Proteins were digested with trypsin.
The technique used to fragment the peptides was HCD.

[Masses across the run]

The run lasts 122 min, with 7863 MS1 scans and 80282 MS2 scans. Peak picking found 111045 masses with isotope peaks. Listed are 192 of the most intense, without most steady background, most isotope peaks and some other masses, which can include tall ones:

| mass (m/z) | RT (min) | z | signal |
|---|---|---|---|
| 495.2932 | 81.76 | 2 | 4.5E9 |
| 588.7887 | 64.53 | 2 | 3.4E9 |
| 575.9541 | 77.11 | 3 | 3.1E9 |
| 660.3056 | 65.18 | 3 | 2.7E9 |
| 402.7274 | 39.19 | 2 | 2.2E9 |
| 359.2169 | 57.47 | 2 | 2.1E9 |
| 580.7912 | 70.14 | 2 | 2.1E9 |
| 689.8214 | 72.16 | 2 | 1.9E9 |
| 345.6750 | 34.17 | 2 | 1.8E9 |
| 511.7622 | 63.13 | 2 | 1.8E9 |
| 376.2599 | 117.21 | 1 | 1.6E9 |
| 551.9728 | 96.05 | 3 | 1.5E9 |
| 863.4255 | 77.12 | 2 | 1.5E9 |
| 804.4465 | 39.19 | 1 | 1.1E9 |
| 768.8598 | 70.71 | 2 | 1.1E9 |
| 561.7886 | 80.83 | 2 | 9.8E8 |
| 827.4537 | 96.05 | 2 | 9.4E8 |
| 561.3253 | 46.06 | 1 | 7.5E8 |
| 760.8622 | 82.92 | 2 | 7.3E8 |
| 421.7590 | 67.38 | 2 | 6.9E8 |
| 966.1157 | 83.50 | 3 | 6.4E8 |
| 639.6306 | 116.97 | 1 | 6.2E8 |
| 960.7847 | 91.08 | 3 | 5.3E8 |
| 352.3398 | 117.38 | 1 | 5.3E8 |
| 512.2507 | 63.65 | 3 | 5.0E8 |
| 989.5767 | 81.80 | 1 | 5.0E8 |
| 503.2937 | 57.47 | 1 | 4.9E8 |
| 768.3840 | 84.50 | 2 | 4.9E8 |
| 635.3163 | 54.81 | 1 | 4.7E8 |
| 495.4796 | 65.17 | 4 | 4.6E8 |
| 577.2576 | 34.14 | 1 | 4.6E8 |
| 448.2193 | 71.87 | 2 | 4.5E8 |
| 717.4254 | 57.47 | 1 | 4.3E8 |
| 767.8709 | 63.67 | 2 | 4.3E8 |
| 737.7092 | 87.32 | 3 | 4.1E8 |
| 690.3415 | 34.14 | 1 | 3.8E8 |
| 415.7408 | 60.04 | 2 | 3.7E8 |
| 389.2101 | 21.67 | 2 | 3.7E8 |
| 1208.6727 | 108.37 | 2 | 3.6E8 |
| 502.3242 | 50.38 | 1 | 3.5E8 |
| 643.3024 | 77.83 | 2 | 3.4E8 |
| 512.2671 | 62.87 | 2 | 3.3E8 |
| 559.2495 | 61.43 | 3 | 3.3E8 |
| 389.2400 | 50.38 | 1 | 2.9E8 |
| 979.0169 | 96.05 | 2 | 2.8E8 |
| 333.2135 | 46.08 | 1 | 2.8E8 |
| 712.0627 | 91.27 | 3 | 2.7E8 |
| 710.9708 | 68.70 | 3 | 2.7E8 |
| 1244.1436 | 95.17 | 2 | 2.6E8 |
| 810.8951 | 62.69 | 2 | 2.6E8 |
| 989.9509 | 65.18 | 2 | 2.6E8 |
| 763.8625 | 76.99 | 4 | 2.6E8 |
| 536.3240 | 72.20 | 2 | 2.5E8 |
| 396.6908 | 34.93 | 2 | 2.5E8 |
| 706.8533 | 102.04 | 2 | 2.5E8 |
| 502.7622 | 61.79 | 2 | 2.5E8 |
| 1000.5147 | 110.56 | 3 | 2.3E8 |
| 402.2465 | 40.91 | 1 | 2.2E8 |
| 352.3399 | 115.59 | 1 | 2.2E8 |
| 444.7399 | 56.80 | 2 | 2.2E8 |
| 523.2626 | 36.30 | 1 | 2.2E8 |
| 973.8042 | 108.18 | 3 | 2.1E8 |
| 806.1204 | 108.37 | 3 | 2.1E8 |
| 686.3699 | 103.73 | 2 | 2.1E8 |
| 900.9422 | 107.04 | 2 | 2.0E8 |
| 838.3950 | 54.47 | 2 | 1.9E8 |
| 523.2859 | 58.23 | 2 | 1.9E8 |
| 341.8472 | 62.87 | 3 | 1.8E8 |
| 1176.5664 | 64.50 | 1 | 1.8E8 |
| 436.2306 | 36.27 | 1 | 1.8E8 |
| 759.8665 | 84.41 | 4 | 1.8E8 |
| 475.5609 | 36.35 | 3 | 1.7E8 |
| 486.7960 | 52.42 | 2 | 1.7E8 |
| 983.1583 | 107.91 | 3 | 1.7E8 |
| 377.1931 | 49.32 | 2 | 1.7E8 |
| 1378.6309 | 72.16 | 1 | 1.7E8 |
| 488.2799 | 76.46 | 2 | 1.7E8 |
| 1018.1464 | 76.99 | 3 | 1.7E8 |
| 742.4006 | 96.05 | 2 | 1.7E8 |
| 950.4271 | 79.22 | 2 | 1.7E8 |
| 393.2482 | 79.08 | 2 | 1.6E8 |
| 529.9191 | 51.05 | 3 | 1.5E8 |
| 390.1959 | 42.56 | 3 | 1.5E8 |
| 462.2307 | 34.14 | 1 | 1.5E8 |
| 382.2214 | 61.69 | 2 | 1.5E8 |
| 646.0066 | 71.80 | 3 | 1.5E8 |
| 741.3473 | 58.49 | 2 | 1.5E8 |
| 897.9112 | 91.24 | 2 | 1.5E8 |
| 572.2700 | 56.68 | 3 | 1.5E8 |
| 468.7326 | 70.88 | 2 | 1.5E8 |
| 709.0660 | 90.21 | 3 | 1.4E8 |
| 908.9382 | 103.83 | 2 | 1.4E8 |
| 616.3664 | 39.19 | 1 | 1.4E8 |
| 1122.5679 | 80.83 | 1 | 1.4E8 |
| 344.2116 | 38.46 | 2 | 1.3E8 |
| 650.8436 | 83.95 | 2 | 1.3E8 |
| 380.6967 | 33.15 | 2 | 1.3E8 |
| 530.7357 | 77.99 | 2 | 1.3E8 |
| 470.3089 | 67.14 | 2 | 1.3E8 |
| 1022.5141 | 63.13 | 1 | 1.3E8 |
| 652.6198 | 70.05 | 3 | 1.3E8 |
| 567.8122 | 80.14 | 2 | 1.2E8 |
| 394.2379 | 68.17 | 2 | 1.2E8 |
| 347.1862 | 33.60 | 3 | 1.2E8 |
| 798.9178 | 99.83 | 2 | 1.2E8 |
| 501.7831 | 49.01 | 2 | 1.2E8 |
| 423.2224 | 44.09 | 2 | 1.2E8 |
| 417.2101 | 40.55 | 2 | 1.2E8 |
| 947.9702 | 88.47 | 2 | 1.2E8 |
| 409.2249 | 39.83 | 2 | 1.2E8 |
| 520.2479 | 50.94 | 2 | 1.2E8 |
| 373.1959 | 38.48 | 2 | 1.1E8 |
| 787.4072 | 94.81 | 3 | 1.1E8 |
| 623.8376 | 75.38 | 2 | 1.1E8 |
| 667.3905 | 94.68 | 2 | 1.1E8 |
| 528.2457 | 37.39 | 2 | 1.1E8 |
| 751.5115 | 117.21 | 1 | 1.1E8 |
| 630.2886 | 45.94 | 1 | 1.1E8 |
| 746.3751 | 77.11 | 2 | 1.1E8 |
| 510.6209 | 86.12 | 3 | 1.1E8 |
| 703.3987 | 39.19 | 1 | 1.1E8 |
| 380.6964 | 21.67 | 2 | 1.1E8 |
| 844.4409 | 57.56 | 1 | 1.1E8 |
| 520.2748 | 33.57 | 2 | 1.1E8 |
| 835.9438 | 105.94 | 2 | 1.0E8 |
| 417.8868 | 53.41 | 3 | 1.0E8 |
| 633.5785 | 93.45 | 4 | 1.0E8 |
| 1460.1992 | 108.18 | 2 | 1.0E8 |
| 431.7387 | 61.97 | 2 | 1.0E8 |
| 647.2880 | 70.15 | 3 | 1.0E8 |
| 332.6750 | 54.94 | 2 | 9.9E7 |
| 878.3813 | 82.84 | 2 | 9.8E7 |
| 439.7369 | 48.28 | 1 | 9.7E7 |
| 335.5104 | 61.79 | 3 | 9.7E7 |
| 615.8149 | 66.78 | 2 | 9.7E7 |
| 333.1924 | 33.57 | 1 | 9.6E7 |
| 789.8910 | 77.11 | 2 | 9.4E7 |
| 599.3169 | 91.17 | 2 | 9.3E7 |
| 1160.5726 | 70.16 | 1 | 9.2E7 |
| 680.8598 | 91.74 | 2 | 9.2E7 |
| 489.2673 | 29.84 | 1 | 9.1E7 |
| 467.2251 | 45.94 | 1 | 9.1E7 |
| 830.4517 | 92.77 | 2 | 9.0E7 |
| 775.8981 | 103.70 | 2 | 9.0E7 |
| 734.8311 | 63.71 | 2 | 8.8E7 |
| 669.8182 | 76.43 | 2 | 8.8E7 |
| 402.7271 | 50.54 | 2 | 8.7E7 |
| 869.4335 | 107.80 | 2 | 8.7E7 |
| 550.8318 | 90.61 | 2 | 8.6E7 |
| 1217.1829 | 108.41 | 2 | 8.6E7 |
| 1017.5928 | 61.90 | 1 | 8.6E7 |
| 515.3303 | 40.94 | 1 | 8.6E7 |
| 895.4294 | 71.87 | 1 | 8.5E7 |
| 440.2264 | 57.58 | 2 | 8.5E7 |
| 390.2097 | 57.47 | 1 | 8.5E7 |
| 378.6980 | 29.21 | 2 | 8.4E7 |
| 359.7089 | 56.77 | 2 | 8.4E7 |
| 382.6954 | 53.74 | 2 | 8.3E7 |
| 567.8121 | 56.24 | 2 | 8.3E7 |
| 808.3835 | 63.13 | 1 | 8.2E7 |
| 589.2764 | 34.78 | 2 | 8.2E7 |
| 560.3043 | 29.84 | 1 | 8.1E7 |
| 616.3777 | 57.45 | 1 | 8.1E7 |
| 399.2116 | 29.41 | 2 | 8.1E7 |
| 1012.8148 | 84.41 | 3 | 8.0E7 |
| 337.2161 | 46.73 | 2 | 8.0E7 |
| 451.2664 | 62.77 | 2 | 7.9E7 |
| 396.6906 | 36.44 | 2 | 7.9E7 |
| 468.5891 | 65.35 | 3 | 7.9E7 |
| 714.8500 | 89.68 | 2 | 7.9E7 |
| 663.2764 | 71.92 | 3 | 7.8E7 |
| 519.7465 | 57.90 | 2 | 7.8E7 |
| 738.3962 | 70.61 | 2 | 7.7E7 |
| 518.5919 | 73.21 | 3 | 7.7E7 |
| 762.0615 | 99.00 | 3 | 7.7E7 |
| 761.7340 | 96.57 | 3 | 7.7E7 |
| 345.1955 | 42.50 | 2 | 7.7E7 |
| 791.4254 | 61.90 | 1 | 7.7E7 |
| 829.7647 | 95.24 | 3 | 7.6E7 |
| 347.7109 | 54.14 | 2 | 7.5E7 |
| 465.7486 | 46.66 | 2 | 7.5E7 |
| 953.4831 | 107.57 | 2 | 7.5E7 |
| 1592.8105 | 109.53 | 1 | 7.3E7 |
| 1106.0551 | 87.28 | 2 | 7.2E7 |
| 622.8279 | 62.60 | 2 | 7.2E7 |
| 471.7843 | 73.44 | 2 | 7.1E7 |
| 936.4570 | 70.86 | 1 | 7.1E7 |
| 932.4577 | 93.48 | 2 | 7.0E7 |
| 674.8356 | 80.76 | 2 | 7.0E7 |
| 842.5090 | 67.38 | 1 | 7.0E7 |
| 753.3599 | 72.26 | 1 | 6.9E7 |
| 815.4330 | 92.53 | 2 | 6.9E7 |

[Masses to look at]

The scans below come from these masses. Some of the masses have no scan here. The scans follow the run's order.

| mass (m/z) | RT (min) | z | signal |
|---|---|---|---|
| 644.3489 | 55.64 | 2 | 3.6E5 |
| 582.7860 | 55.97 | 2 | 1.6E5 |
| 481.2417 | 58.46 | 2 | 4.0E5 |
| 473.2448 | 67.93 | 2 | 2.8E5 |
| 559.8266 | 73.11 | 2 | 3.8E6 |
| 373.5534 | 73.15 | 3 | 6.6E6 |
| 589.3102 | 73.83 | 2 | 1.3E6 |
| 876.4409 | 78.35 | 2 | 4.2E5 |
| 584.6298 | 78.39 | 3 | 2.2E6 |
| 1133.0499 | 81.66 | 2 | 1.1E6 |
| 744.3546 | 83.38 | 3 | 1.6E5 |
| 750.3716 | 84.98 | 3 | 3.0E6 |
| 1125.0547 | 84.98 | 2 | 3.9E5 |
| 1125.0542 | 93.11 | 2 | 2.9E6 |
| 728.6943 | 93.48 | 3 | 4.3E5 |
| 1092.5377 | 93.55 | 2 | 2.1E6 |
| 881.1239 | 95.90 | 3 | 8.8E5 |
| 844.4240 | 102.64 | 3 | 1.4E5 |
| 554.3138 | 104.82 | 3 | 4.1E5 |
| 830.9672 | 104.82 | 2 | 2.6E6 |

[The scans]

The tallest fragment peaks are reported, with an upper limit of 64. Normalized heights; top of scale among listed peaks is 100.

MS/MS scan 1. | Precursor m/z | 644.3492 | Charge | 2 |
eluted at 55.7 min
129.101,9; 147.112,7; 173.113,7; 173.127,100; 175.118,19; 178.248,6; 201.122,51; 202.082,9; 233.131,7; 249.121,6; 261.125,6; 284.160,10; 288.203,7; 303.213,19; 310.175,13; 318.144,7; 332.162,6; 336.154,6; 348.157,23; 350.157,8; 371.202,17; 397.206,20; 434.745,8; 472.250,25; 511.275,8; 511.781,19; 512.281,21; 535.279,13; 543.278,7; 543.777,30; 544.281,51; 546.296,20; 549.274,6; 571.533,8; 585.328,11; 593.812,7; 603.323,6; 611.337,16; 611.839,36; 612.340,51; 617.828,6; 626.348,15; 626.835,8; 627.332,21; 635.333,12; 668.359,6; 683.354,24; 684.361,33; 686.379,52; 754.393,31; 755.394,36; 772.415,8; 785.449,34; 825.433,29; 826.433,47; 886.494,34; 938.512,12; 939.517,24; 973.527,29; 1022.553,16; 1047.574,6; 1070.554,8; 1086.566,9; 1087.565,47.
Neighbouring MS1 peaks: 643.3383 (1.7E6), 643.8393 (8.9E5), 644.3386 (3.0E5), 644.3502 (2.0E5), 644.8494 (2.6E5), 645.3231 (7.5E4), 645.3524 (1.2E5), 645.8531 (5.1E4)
Fragment annotation: 147.11 [y1 +K]; 371.20 [y3 +HS]; 472.25 [y4 +T]; 585.33 [y5 +I]; 686.38 [y6 +T]; 785.45 [y7 +V]; 886.49 [y8 +T]; 973.53 [y9 +S]; 1087.57 [y10 +N]; 544.28 [y10 2+]; 201.12 [b2 +SL]; 129.10 [y1-H2O]; 434.75 [y8-H2O 2+]; 1070.55 [y10-NH3]; 535.28 [y10-H2O 2+]; 173.13 [a2]; 635.33 [p-H2O 2+]
Assignment: SLNSTVTITHSK
Reliability: 0.99

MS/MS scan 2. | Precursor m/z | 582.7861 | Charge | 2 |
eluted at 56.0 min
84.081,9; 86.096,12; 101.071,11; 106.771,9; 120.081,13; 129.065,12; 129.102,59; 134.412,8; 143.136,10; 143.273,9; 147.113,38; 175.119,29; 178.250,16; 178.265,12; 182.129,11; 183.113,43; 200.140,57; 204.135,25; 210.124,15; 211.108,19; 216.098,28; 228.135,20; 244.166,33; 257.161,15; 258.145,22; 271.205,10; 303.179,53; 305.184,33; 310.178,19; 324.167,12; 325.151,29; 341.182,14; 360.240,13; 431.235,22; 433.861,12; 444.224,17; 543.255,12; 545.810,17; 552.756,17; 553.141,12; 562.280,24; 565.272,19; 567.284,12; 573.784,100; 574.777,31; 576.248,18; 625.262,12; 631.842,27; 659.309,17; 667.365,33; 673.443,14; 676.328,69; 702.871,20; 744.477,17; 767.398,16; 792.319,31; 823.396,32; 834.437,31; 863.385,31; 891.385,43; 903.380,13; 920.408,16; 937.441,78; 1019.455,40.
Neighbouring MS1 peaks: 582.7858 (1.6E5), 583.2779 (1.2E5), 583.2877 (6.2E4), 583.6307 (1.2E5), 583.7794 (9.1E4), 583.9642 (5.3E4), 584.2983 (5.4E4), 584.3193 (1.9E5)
Fragment annotation: 147.11 [y1 +K]; 204.14 [y2 +G]; 305.18 [y3 +T]; 562.28 [y5 +QE]; 676.33 [y6 +N]; 823.40 [y7 +F]; 937.44 [y8 +N]; 228.14 [b2 +QV]; 129.10 [y1-H2O]; 920.41 [y8-NH3]; 210.12 [b2-H2O]; 211.11 [b2-NH3]; 324.17 [b3-H2O]; 325.15 [b3-NH3]; 101.07 [a1]; 200.14 [a2]; 573.78 [p-H2O 2+]; 84.08 [imm K-NH3]; 120.08 [imm F]
Assignment: QVNFNQETGK
Reliability: 0.99

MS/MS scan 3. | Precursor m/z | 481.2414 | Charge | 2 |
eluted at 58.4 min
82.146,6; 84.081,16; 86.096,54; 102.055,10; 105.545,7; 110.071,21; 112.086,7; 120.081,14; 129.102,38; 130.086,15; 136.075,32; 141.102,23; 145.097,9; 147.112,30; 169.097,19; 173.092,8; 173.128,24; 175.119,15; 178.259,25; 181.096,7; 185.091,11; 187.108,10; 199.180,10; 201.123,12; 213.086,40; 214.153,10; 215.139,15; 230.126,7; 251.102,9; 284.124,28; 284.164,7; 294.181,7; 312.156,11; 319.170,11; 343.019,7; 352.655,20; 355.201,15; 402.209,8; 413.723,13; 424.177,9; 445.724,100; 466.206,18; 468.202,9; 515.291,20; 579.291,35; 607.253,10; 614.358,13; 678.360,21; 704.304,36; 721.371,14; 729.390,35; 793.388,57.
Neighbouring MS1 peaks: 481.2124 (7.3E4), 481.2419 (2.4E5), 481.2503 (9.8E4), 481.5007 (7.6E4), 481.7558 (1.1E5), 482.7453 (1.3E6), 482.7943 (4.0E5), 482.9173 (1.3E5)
Fragment annotation: 175.12 [y1 +R]; 319.17 [y3 +GS]; 466.21 [y4 +M(ox)]; 579.29 [y5 +L]; 678.36 [y6 +V]; 793.39 [y7 +D]; 445.72 [y8 2+ +P]; 169.10 [b2 +AP]; 284.12 [b3 +D]; 402.21 [y4-CH4SO]; 515.29 [y5-CH4SO]; 614.36 [y6-CH4SO]; 729.39 [y7-CH4SO]; 413.72 [y8-CH4SO 2+]; 141.10 [a2]; 312.16 [int. PDV]; 86.10 [imm L/I]; 112.09 [imm R-NH3]
Assignment: APDVLM(ox)GSR
Reliability: 0.99

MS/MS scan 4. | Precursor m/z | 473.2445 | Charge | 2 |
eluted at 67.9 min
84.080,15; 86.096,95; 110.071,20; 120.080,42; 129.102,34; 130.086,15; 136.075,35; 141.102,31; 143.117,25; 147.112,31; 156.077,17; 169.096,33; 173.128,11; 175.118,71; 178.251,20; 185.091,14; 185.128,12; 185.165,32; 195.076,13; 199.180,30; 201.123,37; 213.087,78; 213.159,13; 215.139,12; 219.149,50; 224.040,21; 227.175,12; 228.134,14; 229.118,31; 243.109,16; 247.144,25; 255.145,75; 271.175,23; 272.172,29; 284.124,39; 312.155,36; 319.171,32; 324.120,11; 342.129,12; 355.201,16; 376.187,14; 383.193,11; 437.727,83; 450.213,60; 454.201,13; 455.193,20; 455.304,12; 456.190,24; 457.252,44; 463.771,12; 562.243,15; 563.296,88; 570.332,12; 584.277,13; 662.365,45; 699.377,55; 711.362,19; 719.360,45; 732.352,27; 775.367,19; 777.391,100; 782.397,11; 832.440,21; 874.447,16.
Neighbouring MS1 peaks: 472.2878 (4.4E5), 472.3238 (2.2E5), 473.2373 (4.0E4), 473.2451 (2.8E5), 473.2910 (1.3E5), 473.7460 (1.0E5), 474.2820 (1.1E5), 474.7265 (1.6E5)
Against scan 3, this peptide measures about 15.99 Da lighter. The peaks in common include scan 3's b2, b3, y1 and y3. Shifted by that mass, divided by the ion's charge: that scan's y4 to 450.21, y5 to 563.30, y6 to 662.37, y7 to 777.39, y8 2+ to 437.73.
Fragment annotation: 175.12 [y1 +R]; 319.17 [y3 +GS]; 450.21 [y4 +M]; 563.30 [y5 +L]; 662.37 [y6 +V]; 777.39 [y7 +D]; 874.45 [y8 +P]; 437.73 [y8 2+]; 169.10 [b2 +AP]; 284.12 [b3 +D]; 383.19 [b4 +V]; 141.10 [a2]; 312.16 [int. PDV]; 86.10 [imm L/I]
Assignment: APDVLMGSR
Reliability: 0.99

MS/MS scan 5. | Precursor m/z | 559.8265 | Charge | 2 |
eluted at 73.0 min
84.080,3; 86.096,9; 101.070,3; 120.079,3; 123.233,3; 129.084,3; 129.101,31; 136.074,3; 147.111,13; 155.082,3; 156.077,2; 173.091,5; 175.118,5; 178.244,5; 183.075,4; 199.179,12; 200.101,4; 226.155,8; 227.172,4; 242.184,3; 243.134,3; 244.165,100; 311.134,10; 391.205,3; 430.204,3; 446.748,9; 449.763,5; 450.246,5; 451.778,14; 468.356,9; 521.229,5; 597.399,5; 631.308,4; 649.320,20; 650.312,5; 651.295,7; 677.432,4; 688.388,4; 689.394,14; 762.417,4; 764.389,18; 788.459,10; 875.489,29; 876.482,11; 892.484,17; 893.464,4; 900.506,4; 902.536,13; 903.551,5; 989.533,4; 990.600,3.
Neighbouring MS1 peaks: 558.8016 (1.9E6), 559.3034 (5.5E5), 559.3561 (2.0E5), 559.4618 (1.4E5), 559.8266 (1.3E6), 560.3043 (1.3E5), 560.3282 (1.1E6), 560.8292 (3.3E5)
Fragment annotation: 147.11 [y1 +K]; 244.17 [y2 +P]; 651.30 [y5 +EYD]; 764.39 [y6 +L]; 892.48 [y7 +K]; 446.75 [y7 2+]; 227.17 [b2 +LL]; 468.36 [b4 +KL]; 597.40 [b5 +E]; 875.49 [b7 +YD]; 129.10 [y1-H2O]; 226.16 [y2-H2O]; 199.18 [a2]; 243.13 [int. LE]; 521.23 [int. LEYD]; 84.08 [imm K-NH3]; 86.10 [imm L/I]; 136.07 [imm Y]
Assignment: LLKLEYDPK
Reliability: 0.99

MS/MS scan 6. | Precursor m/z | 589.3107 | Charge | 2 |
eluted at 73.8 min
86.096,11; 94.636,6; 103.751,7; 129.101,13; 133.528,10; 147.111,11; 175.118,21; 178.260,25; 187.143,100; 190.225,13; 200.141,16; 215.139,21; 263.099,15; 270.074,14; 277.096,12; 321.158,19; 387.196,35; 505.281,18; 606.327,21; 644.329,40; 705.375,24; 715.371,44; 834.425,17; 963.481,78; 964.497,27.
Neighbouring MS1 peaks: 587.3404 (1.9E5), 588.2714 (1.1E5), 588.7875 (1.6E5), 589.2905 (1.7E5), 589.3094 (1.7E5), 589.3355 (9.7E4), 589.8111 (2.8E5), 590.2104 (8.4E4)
Fragment annotation: 147.11 [y1 +K]; 321.16 [y2 +C[+71.0371]]; 505.28 [y4 +AL]; 606.33 [y5 +T]; 834.43 [y7 +EV]; 963.48 [y8 +E]; 215.14 [b2 +TI]; 129.10 [y1-H2O]; 187.14 [a2]; 86.10 [imm L/I]
Assignment: TIEEVTALC[+71.0371]K
Reliability: 0.90

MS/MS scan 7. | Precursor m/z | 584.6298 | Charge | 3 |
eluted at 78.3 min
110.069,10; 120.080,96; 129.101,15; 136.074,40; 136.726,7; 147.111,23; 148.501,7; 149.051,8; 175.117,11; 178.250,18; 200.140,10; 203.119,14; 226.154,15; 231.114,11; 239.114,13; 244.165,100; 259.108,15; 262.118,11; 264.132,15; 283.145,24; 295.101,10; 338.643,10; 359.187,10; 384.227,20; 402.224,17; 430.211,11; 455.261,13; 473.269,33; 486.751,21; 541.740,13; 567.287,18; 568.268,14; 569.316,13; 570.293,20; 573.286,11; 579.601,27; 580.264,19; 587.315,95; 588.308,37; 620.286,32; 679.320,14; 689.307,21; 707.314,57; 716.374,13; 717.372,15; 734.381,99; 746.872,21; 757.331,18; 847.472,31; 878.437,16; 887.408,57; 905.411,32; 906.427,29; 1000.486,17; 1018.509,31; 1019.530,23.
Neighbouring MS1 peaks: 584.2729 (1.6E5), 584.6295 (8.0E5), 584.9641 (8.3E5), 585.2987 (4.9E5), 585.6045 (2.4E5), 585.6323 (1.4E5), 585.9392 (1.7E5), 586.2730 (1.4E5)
Fragment annotation: 147.11 [y1 +K]; 244.17 [y2 +P]; 473.27 [y5 +AGT]; 587.32 [y6 +N]; 734.38 [y7 +F]; 847.47 [y8 +L]; 620.29 [b5]; 707.31 [b6 +S]; 905.41 [b8 +PT]; 1018.51 [b9 +L]; 129.10 [y1-H2O]; 226.15 [y2-H2O]; 384.23 [y4-H2O]; 455.26 [y5-H2O]; 570.29 [y6-NH3]; 716.37 [y7-H2O]; 359.19 [y7-NH3 2+]; 689.31 [b6-H2O]; 887.41 [b8-H2O]; 1000.49 [b9-H2O]; 283.15 [a2]; 679.32 [a6]; 239.11 [int. TH]; 262.12 [int. FN]; 110.07 [imm H]; 120.08 [imm F]; 136.07 [imm Y]
Assignment: YFTHASPTLFNAGTPK
Reliability: 0.99

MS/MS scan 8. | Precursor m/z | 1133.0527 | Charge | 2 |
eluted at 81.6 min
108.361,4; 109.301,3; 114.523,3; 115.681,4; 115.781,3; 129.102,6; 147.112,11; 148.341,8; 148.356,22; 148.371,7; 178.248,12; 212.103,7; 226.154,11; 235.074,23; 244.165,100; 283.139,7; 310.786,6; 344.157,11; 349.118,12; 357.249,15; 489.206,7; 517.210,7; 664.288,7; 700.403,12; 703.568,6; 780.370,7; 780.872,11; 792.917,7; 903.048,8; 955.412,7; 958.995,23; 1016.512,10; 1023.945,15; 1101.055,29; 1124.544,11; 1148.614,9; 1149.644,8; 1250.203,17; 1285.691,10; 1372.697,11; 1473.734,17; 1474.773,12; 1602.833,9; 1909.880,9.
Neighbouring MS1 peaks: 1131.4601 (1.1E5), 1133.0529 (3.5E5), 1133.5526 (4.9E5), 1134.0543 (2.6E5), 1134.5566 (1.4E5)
Fragment annotation: 147.11 [y1 +K]; 244.17 [y2 +P]; 357.25 [y3 +L]; 700.40 [y7]; 1148.61 [y11]; 1285.69 [y12 +H]; 959.00 [y18 2+]; 235.07 [b2 +SM(ox)]; 349.12 [b3 +N]; 517.21 [b5 +PA]; 129.10 [y1-H2O]; 226.15 [y2-H2O]; 1101.06 [p-CH4SO 2+]; 1124.54 [p-NH3 2+]; 212.10 [int. NP]; 283.14 [int. NPA]; 344.16 [int. GSQA]
Assignment: SM(ox)NPAFQTSHTFSIGSQALPK
Reliability: 0.99

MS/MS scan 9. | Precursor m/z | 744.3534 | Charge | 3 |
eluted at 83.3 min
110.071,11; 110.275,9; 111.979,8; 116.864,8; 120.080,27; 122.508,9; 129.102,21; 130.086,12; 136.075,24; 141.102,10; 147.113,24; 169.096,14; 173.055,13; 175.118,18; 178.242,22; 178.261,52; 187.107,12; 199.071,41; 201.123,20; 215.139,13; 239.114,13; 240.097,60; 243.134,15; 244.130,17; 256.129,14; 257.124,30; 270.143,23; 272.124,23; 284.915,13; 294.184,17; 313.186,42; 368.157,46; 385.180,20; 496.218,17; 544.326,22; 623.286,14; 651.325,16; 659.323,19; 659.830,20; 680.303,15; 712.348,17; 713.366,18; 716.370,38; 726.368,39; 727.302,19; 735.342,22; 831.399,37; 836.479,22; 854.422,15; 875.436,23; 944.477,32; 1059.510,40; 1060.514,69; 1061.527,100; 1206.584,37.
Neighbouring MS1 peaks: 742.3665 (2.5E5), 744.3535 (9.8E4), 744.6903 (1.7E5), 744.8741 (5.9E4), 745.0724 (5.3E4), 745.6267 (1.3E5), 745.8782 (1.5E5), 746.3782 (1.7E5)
Fragment annotation: 147.11 [y1 +K]; 294.18 [y2 +F]; 544.33 [y4 +LH]; 716.37 [y6 +GD]; 831.40 [y7 +D]; 944.48 [y8 +I]; 1059.51 [y9 +D]; 1206.58 [y10 +F]; 257.12 [b2 +QQ]; 385.18 [b3 +Q]; 129.10 [y1-H2O]; 130.09 [y1-NH3]; 239.11 [b2-H2O]; 240.10 [b2-NH3]; 368.16 [b3-NH3]; 496.22 [b4-NH3]; 623.29 [b5-H2O]; 110.07 [imm H]; 120.08 [imm F]
Assignment: QQQQQQQQFDIDGDLHFK
Reliability: 0.99

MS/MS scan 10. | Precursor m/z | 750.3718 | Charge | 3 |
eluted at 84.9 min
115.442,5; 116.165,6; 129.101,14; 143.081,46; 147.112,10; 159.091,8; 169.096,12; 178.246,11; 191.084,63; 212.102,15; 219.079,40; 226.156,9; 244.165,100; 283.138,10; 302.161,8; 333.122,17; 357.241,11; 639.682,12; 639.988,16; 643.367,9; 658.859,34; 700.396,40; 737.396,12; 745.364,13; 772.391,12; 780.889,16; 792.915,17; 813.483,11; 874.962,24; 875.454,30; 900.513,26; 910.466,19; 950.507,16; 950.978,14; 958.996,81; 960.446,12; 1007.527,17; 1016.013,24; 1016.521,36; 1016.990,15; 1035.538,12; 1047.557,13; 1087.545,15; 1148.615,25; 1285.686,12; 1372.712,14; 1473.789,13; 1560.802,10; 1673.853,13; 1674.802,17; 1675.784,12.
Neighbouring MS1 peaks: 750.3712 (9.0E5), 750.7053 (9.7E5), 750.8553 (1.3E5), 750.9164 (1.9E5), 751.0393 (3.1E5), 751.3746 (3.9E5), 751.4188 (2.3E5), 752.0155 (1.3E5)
Compared with scan 8, the neutral mass is about 16.00 Da lighter. Recurring here: scan 8's y1, y2, y7, y11, y12 and y18 2+. Shifted by that mass: scan 8's b2 to 219.08, b3 to 333.12.
Fragment annotation: 147.11 [y1 +K]; 244.17 [y2 +P]; 643.37 [y6]; 700.40 [y7 +G]; 813.48 [y8 +I]; 900.51 [y9 +S]; 1148.62 [y11 +TF]; 1285.69 [y12 +H]; 1372.71 [y13 +S]; 737.40 [y14 2+ +T]; 874.96 [y16 2+ +FQ]; 910.47 [y17 2+ +A]; 959.00 [y18 2+ +P]; 1016.01 [y19 2+ +N]; 219.08 [b2 +SM]; 333.12 [b3 +N]; 129.10 [y1-H2O]; 226.16 [y2-H2O]; 191.08 [a2]; 169.10 [int. PA]; 212.10 [int. NP]; 283.14 [int. NPA]; 1016.52 [y19 2+ isotope]
Assignment: SMNPAFQTSHTFSIGSQALPK
Reliability: 0.99

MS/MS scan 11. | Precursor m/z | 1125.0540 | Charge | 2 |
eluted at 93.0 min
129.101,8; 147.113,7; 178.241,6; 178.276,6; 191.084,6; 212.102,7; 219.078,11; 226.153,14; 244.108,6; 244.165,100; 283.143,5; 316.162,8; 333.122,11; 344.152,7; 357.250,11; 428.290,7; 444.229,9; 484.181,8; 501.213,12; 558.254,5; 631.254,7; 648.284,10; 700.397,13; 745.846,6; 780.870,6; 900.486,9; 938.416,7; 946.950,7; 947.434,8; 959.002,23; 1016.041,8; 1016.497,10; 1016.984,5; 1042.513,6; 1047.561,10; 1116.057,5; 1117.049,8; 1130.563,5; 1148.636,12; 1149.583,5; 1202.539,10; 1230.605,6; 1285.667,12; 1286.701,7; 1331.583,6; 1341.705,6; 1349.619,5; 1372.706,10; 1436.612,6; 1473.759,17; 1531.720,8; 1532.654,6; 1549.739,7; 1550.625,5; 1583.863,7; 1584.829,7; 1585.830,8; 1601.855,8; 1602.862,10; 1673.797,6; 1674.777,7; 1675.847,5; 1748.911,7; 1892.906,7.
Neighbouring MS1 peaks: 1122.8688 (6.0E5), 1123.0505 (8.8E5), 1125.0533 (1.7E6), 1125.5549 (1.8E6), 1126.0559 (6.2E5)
Same neutral mass as scan 10, at another charge, but 8 min later. The peaks in common include that scan's b3, y1, y2, y7, y11, y12, y13 and y18 2+.
Fragment annotation: 147.11 [y1 +K]; 244.17 [y2 +P]; 357.25 [y3 +L]; 428.29 [y4 +A]; 700.40 [y7 +GSQ]; 1148.64 [y11]; 1285.67 [y12 +H]; 1372.71 [y13 +S]; 1473.76 [y14 +T]; 1601.86 [y15 +Q]; 1748.91 [y16 +F]; 959.00 [y18 2+ +PA]; 219.08 [b2 +SM]; 333.12 [b3 +N]; 501.21 [b5 +PA]; 648.28 [b6 +F]; 1202.54 [b11]; 1349.62 [b12 +F]; 1436.61 [b13 +S]; 1549.74 [b14 +I]; 946.95 [b18 2+]; 129.10 [y1-H2O]; 226.15 [y2-H2O]; 1584.83 [y15-NH3]; 484.18 [b5-NH3]; 631.25 [b6-NH3]; 1331.58 [b12-H2O]; 1531.72 [b14-H2O]; 1532.65 [b14-NH3]; 938.42 [b18-NH3 2+]; 191.08 [a2]; 1116.06 [p-H2O 2+]; 212.10 [int. NP]; 283.14 [int. NPA]; 1585.83 [y15-NH3 isotope]; 1602.86 [y15 isotope]
Assignment: SMNPAFQTSHTFSIGSQALPK
Reliability: 0.99

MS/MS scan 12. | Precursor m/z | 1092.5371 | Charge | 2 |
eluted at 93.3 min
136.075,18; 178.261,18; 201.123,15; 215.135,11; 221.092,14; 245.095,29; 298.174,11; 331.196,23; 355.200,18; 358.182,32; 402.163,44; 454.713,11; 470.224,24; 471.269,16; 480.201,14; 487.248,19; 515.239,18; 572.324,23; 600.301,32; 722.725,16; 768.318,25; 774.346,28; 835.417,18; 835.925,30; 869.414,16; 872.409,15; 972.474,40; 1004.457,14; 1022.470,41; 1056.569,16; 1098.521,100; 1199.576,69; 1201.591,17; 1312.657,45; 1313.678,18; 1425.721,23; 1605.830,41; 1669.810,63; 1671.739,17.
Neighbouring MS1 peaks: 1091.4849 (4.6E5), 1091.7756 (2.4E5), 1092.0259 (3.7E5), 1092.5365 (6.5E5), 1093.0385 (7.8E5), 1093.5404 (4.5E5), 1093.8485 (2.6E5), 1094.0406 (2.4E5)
Fragment annotation: 331.20 [y3 +PSK]; 600.30 [y6 +GPD]; 774.35 [y7 +C[+71.0371]]; 1098.52 [y10 +PNI]; 1199.58 [y11 +T]; 1312.66 [y12 +L]; 1425.72 [y13 +I]; 1669.81 [y15 +PM[+15.9949]]; 835.42 [y15 2+]; 402.16 [b4]; 515.24 [b5 +L]; 872.41 [b8 +PM[+15.9949]I]; 869.41 [y8-H2O]; 1605.83 [y15-CH4SO]; 487.25 [a5]; 245.10 [int. PM[+15.9949]]; 358.18 [int. LPM[+15.9949]]; 835.93 [y15 2+ isotope]
Assignment: TGNELPM[+15.9949]ILTPNIC[+71.0371]GPDPSK
Reliability: 0.45
Not ruled out: TGNELPM[+15.9949]ILTPNLC[+71.0371]GPDPSK (0.45)
Mass alone cannot separate the I and L versions.

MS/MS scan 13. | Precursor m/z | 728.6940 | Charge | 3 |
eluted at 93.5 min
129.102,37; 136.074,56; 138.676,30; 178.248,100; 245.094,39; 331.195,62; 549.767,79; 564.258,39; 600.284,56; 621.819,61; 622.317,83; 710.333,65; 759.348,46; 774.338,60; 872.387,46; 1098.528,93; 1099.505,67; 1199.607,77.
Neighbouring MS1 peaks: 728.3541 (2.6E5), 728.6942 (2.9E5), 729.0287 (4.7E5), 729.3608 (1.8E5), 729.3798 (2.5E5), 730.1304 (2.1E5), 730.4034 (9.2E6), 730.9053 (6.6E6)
Fragment annotation: 331.20 [y3 +PSK]; 774.34 [y7]; 1098.53 [y10 +PNI]; 549.77 [y10 2+]; 600.28 [y11 2+ +T]; 759.35 [b7]; 129.10 [y1-H2O]
Assignment: TGNELPM[+15.9949]ILTPNIC[+71.0371]GPDPSK
Reliability: 0.45
Not ruled out: TGNELPM[+15.9949]ILTPNLC[+71.0371]GPDPSK (0.45)
Mass alone cannot separate the I and L versions.

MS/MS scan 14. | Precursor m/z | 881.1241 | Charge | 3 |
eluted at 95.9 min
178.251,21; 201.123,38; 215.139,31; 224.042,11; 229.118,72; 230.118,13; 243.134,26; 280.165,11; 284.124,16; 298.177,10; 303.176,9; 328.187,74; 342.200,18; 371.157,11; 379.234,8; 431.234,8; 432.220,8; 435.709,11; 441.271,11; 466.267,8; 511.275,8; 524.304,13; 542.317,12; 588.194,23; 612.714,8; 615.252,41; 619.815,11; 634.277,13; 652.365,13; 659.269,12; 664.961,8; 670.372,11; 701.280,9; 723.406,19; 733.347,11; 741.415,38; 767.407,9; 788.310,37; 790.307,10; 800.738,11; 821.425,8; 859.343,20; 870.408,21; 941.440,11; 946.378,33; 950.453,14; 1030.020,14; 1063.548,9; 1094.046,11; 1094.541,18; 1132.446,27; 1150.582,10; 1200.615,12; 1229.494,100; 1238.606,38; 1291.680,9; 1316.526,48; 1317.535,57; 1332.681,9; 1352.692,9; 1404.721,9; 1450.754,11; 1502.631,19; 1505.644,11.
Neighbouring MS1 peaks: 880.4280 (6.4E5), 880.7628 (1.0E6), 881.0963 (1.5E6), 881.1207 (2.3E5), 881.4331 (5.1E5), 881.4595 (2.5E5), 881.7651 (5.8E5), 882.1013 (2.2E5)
Fragment annotation: 303.18 [y2 +QR]; 432.22 [y3 +E]; 634.28 [y5 +SD]; 733.35 [y6 +V]; 870.41 [y7 +H]; 435.71 [y7 2+]; 941.44 [y8 +A]; 1238.61 [y11 +PSL]; 619.82 [y11 2+]; 1450.75 [y13 +VL]; 1094.05 [y19 2+]; 1150.58 [y20 2+ +I]; 243.13 [b2 +EI]; 342.20 [b3 +V]; 1063.55 [b9]; 215.14 [a2]; 1094.54 [y19 2+ isotope]
Assignment: EIVIENDLHQVLPSLAHVSDEQR
Reliability: 0.98

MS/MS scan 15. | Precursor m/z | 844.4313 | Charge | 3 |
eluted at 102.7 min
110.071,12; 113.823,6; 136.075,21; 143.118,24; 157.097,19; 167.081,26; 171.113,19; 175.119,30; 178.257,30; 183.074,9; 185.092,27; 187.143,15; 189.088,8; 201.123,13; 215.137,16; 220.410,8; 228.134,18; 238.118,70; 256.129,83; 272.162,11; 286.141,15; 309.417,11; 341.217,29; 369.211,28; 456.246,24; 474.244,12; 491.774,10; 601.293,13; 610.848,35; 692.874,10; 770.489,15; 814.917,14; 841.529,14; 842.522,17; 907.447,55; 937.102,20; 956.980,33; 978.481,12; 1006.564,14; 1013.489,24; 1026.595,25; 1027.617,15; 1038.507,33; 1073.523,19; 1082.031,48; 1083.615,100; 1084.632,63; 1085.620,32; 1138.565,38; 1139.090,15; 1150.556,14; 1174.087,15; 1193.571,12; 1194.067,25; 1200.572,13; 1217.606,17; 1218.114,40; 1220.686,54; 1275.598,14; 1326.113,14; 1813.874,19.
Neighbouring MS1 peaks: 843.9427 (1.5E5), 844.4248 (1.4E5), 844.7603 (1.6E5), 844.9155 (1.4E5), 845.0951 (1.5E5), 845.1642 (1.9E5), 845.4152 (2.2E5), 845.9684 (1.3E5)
Fragment annotation: 175.12 [y1 +R]; 770.49 [y6]; 841.53 [y7 +A]; 1026.60 [y9 +GQ]; 1083.62 [y10 +G]; 1220.69 [y11 +H]; 610.85 [y11 2+]; 1813.87 [y16]; 907.45 [y16 2+]; 956.98 [y17 2+ +V]; 1038.51 [y18 2+ +Y]; 1082.03 [y19 2+ +S]; 1138.57 [y20 2+ +L]; 1174.09 [y21 2+ +A]; 1217.61 [y22 2+ +S]; 185.09 [b2 +PS]; 256.13 [b3 +A]; 369.21 [b4 +L]; 456.25 [b5 +S]; 1073.52 [y19-NH3 2+]; 167.08 [b2-H2O]; 238.12 [b3-H2O]; 601.29 [b6-H2O]; 157.10 [a2]; 228.13 [a3]; 341.22 [a4]; 201.12 [int. LS]; 272.16 [int. SAL]; 286.14 [int. VGE]; 110.07 [imm H]; 136.08 [imm Y]; 1218.11 [y22 2+ isotope]
Assignment: PSALSYVGEDEYHGGQALQQLIR
Reliability: 0.90

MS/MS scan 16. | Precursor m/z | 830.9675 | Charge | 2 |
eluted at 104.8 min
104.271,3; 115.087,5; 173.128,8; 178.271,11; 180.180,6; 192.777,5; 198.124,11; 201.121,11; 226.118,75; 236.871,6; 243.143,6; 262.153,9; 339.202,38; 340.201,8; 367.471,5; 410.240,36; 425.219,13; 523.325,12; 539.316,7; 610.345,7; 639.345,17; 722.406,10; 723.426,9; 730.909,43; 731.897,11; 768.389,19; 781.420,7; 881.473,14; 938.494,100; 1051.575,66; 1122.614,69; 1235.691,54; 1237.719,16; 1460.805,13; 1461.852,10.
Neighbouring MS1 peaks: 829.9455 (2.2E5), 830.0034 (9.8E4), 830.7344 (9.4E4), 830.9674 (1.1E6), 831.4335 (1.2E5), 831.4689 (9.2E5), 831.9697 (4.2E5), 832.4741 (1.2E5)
Fragment annotation: 262.15 [y2 +SR]; 425.22 [y3 +Y]; 639.35 [y5 +TL]; 768.39 [y6 +E]; 881.47 [y7 +L]; 938.49 [y8 +G]; 1051.58 [y9 +L]; 1122.61 [y10 +A]; 1235.69 [y11 +L]; 1460.81 [y13 +PQ]; 730.91 [y13 2+]; 781.42 [y14 2+ +T]; 201.12 [b2 +VT]; 539.32 [b5 +PQL]; 610.35 [b6 +A]; 723.43 [b7 +L]; 722.41 [y13-NH3 2+]; 173.13 [a2]; 198.12 [int. PQ-CO]; 226.12 [int. PQ]; 339.20 [int. PQL]; 410.24 [int. PQLA]; 523.33 [int. PQLAL]
Assignment: VTPQLALGLETLYSR
Reliability: 0.99

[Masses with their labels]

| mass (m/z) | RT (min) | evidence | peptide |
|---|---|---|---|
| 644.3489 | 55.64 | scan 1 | SLNSTVTITHSK |
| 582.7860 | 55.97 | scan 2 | QVNFNQETGK |
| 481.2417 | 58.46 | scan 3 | APDVLM(ox)GSR |
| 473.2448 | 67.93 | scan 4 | APDVLMGSR |
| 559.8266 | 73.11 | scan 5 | LLKLEYDPK |
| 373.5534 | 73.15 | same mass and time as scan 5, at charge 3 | LLKLEYDPK |
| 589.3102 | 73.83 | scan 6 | TIEEVTALC[+71.0371]K |
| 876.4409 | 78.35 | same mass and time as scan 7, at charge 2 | YFTHASPTLFNAGTPK |
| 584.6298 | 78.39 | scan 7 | YFTHASPTLFNAGTPK |
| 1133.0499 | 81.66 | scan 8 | SM(ox)NPAFQTSHTFSIGSQALPK |
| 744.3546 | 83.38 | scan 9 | QQQQQQQQFDIDGDLHFK |
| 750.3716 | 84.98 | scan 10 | SMNPAFQTSHTFSIGSQALPK |
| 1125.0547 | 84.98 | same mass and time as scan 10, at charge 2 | SMNPAFQTSHTFSIGSQALPK |
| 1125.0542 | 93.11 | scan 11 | SMNPAFQTSHTFSIGSQALPK |
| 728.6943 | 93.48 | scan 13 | TGNELPM[+15.9949]ILTPNIC[+71.0371]GPDPSK (I or L uncertain) |
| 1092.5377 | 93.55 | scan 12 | TGNELPM[+15.9949]ILTPNIC[+71.0371]GPDPSK (I or L uncertain) |
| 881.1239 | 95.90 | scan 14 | EIVIENDLHQVLPSLAHVSDEQR |
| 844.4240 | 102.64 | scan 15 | PSALSYVGEDEYHGGQALQQLIR |
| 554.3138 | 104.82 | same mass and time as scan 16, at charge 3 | VTPQLALGLETLYSR |
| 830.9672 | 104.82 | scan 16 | VTPQLALGLETLYSR |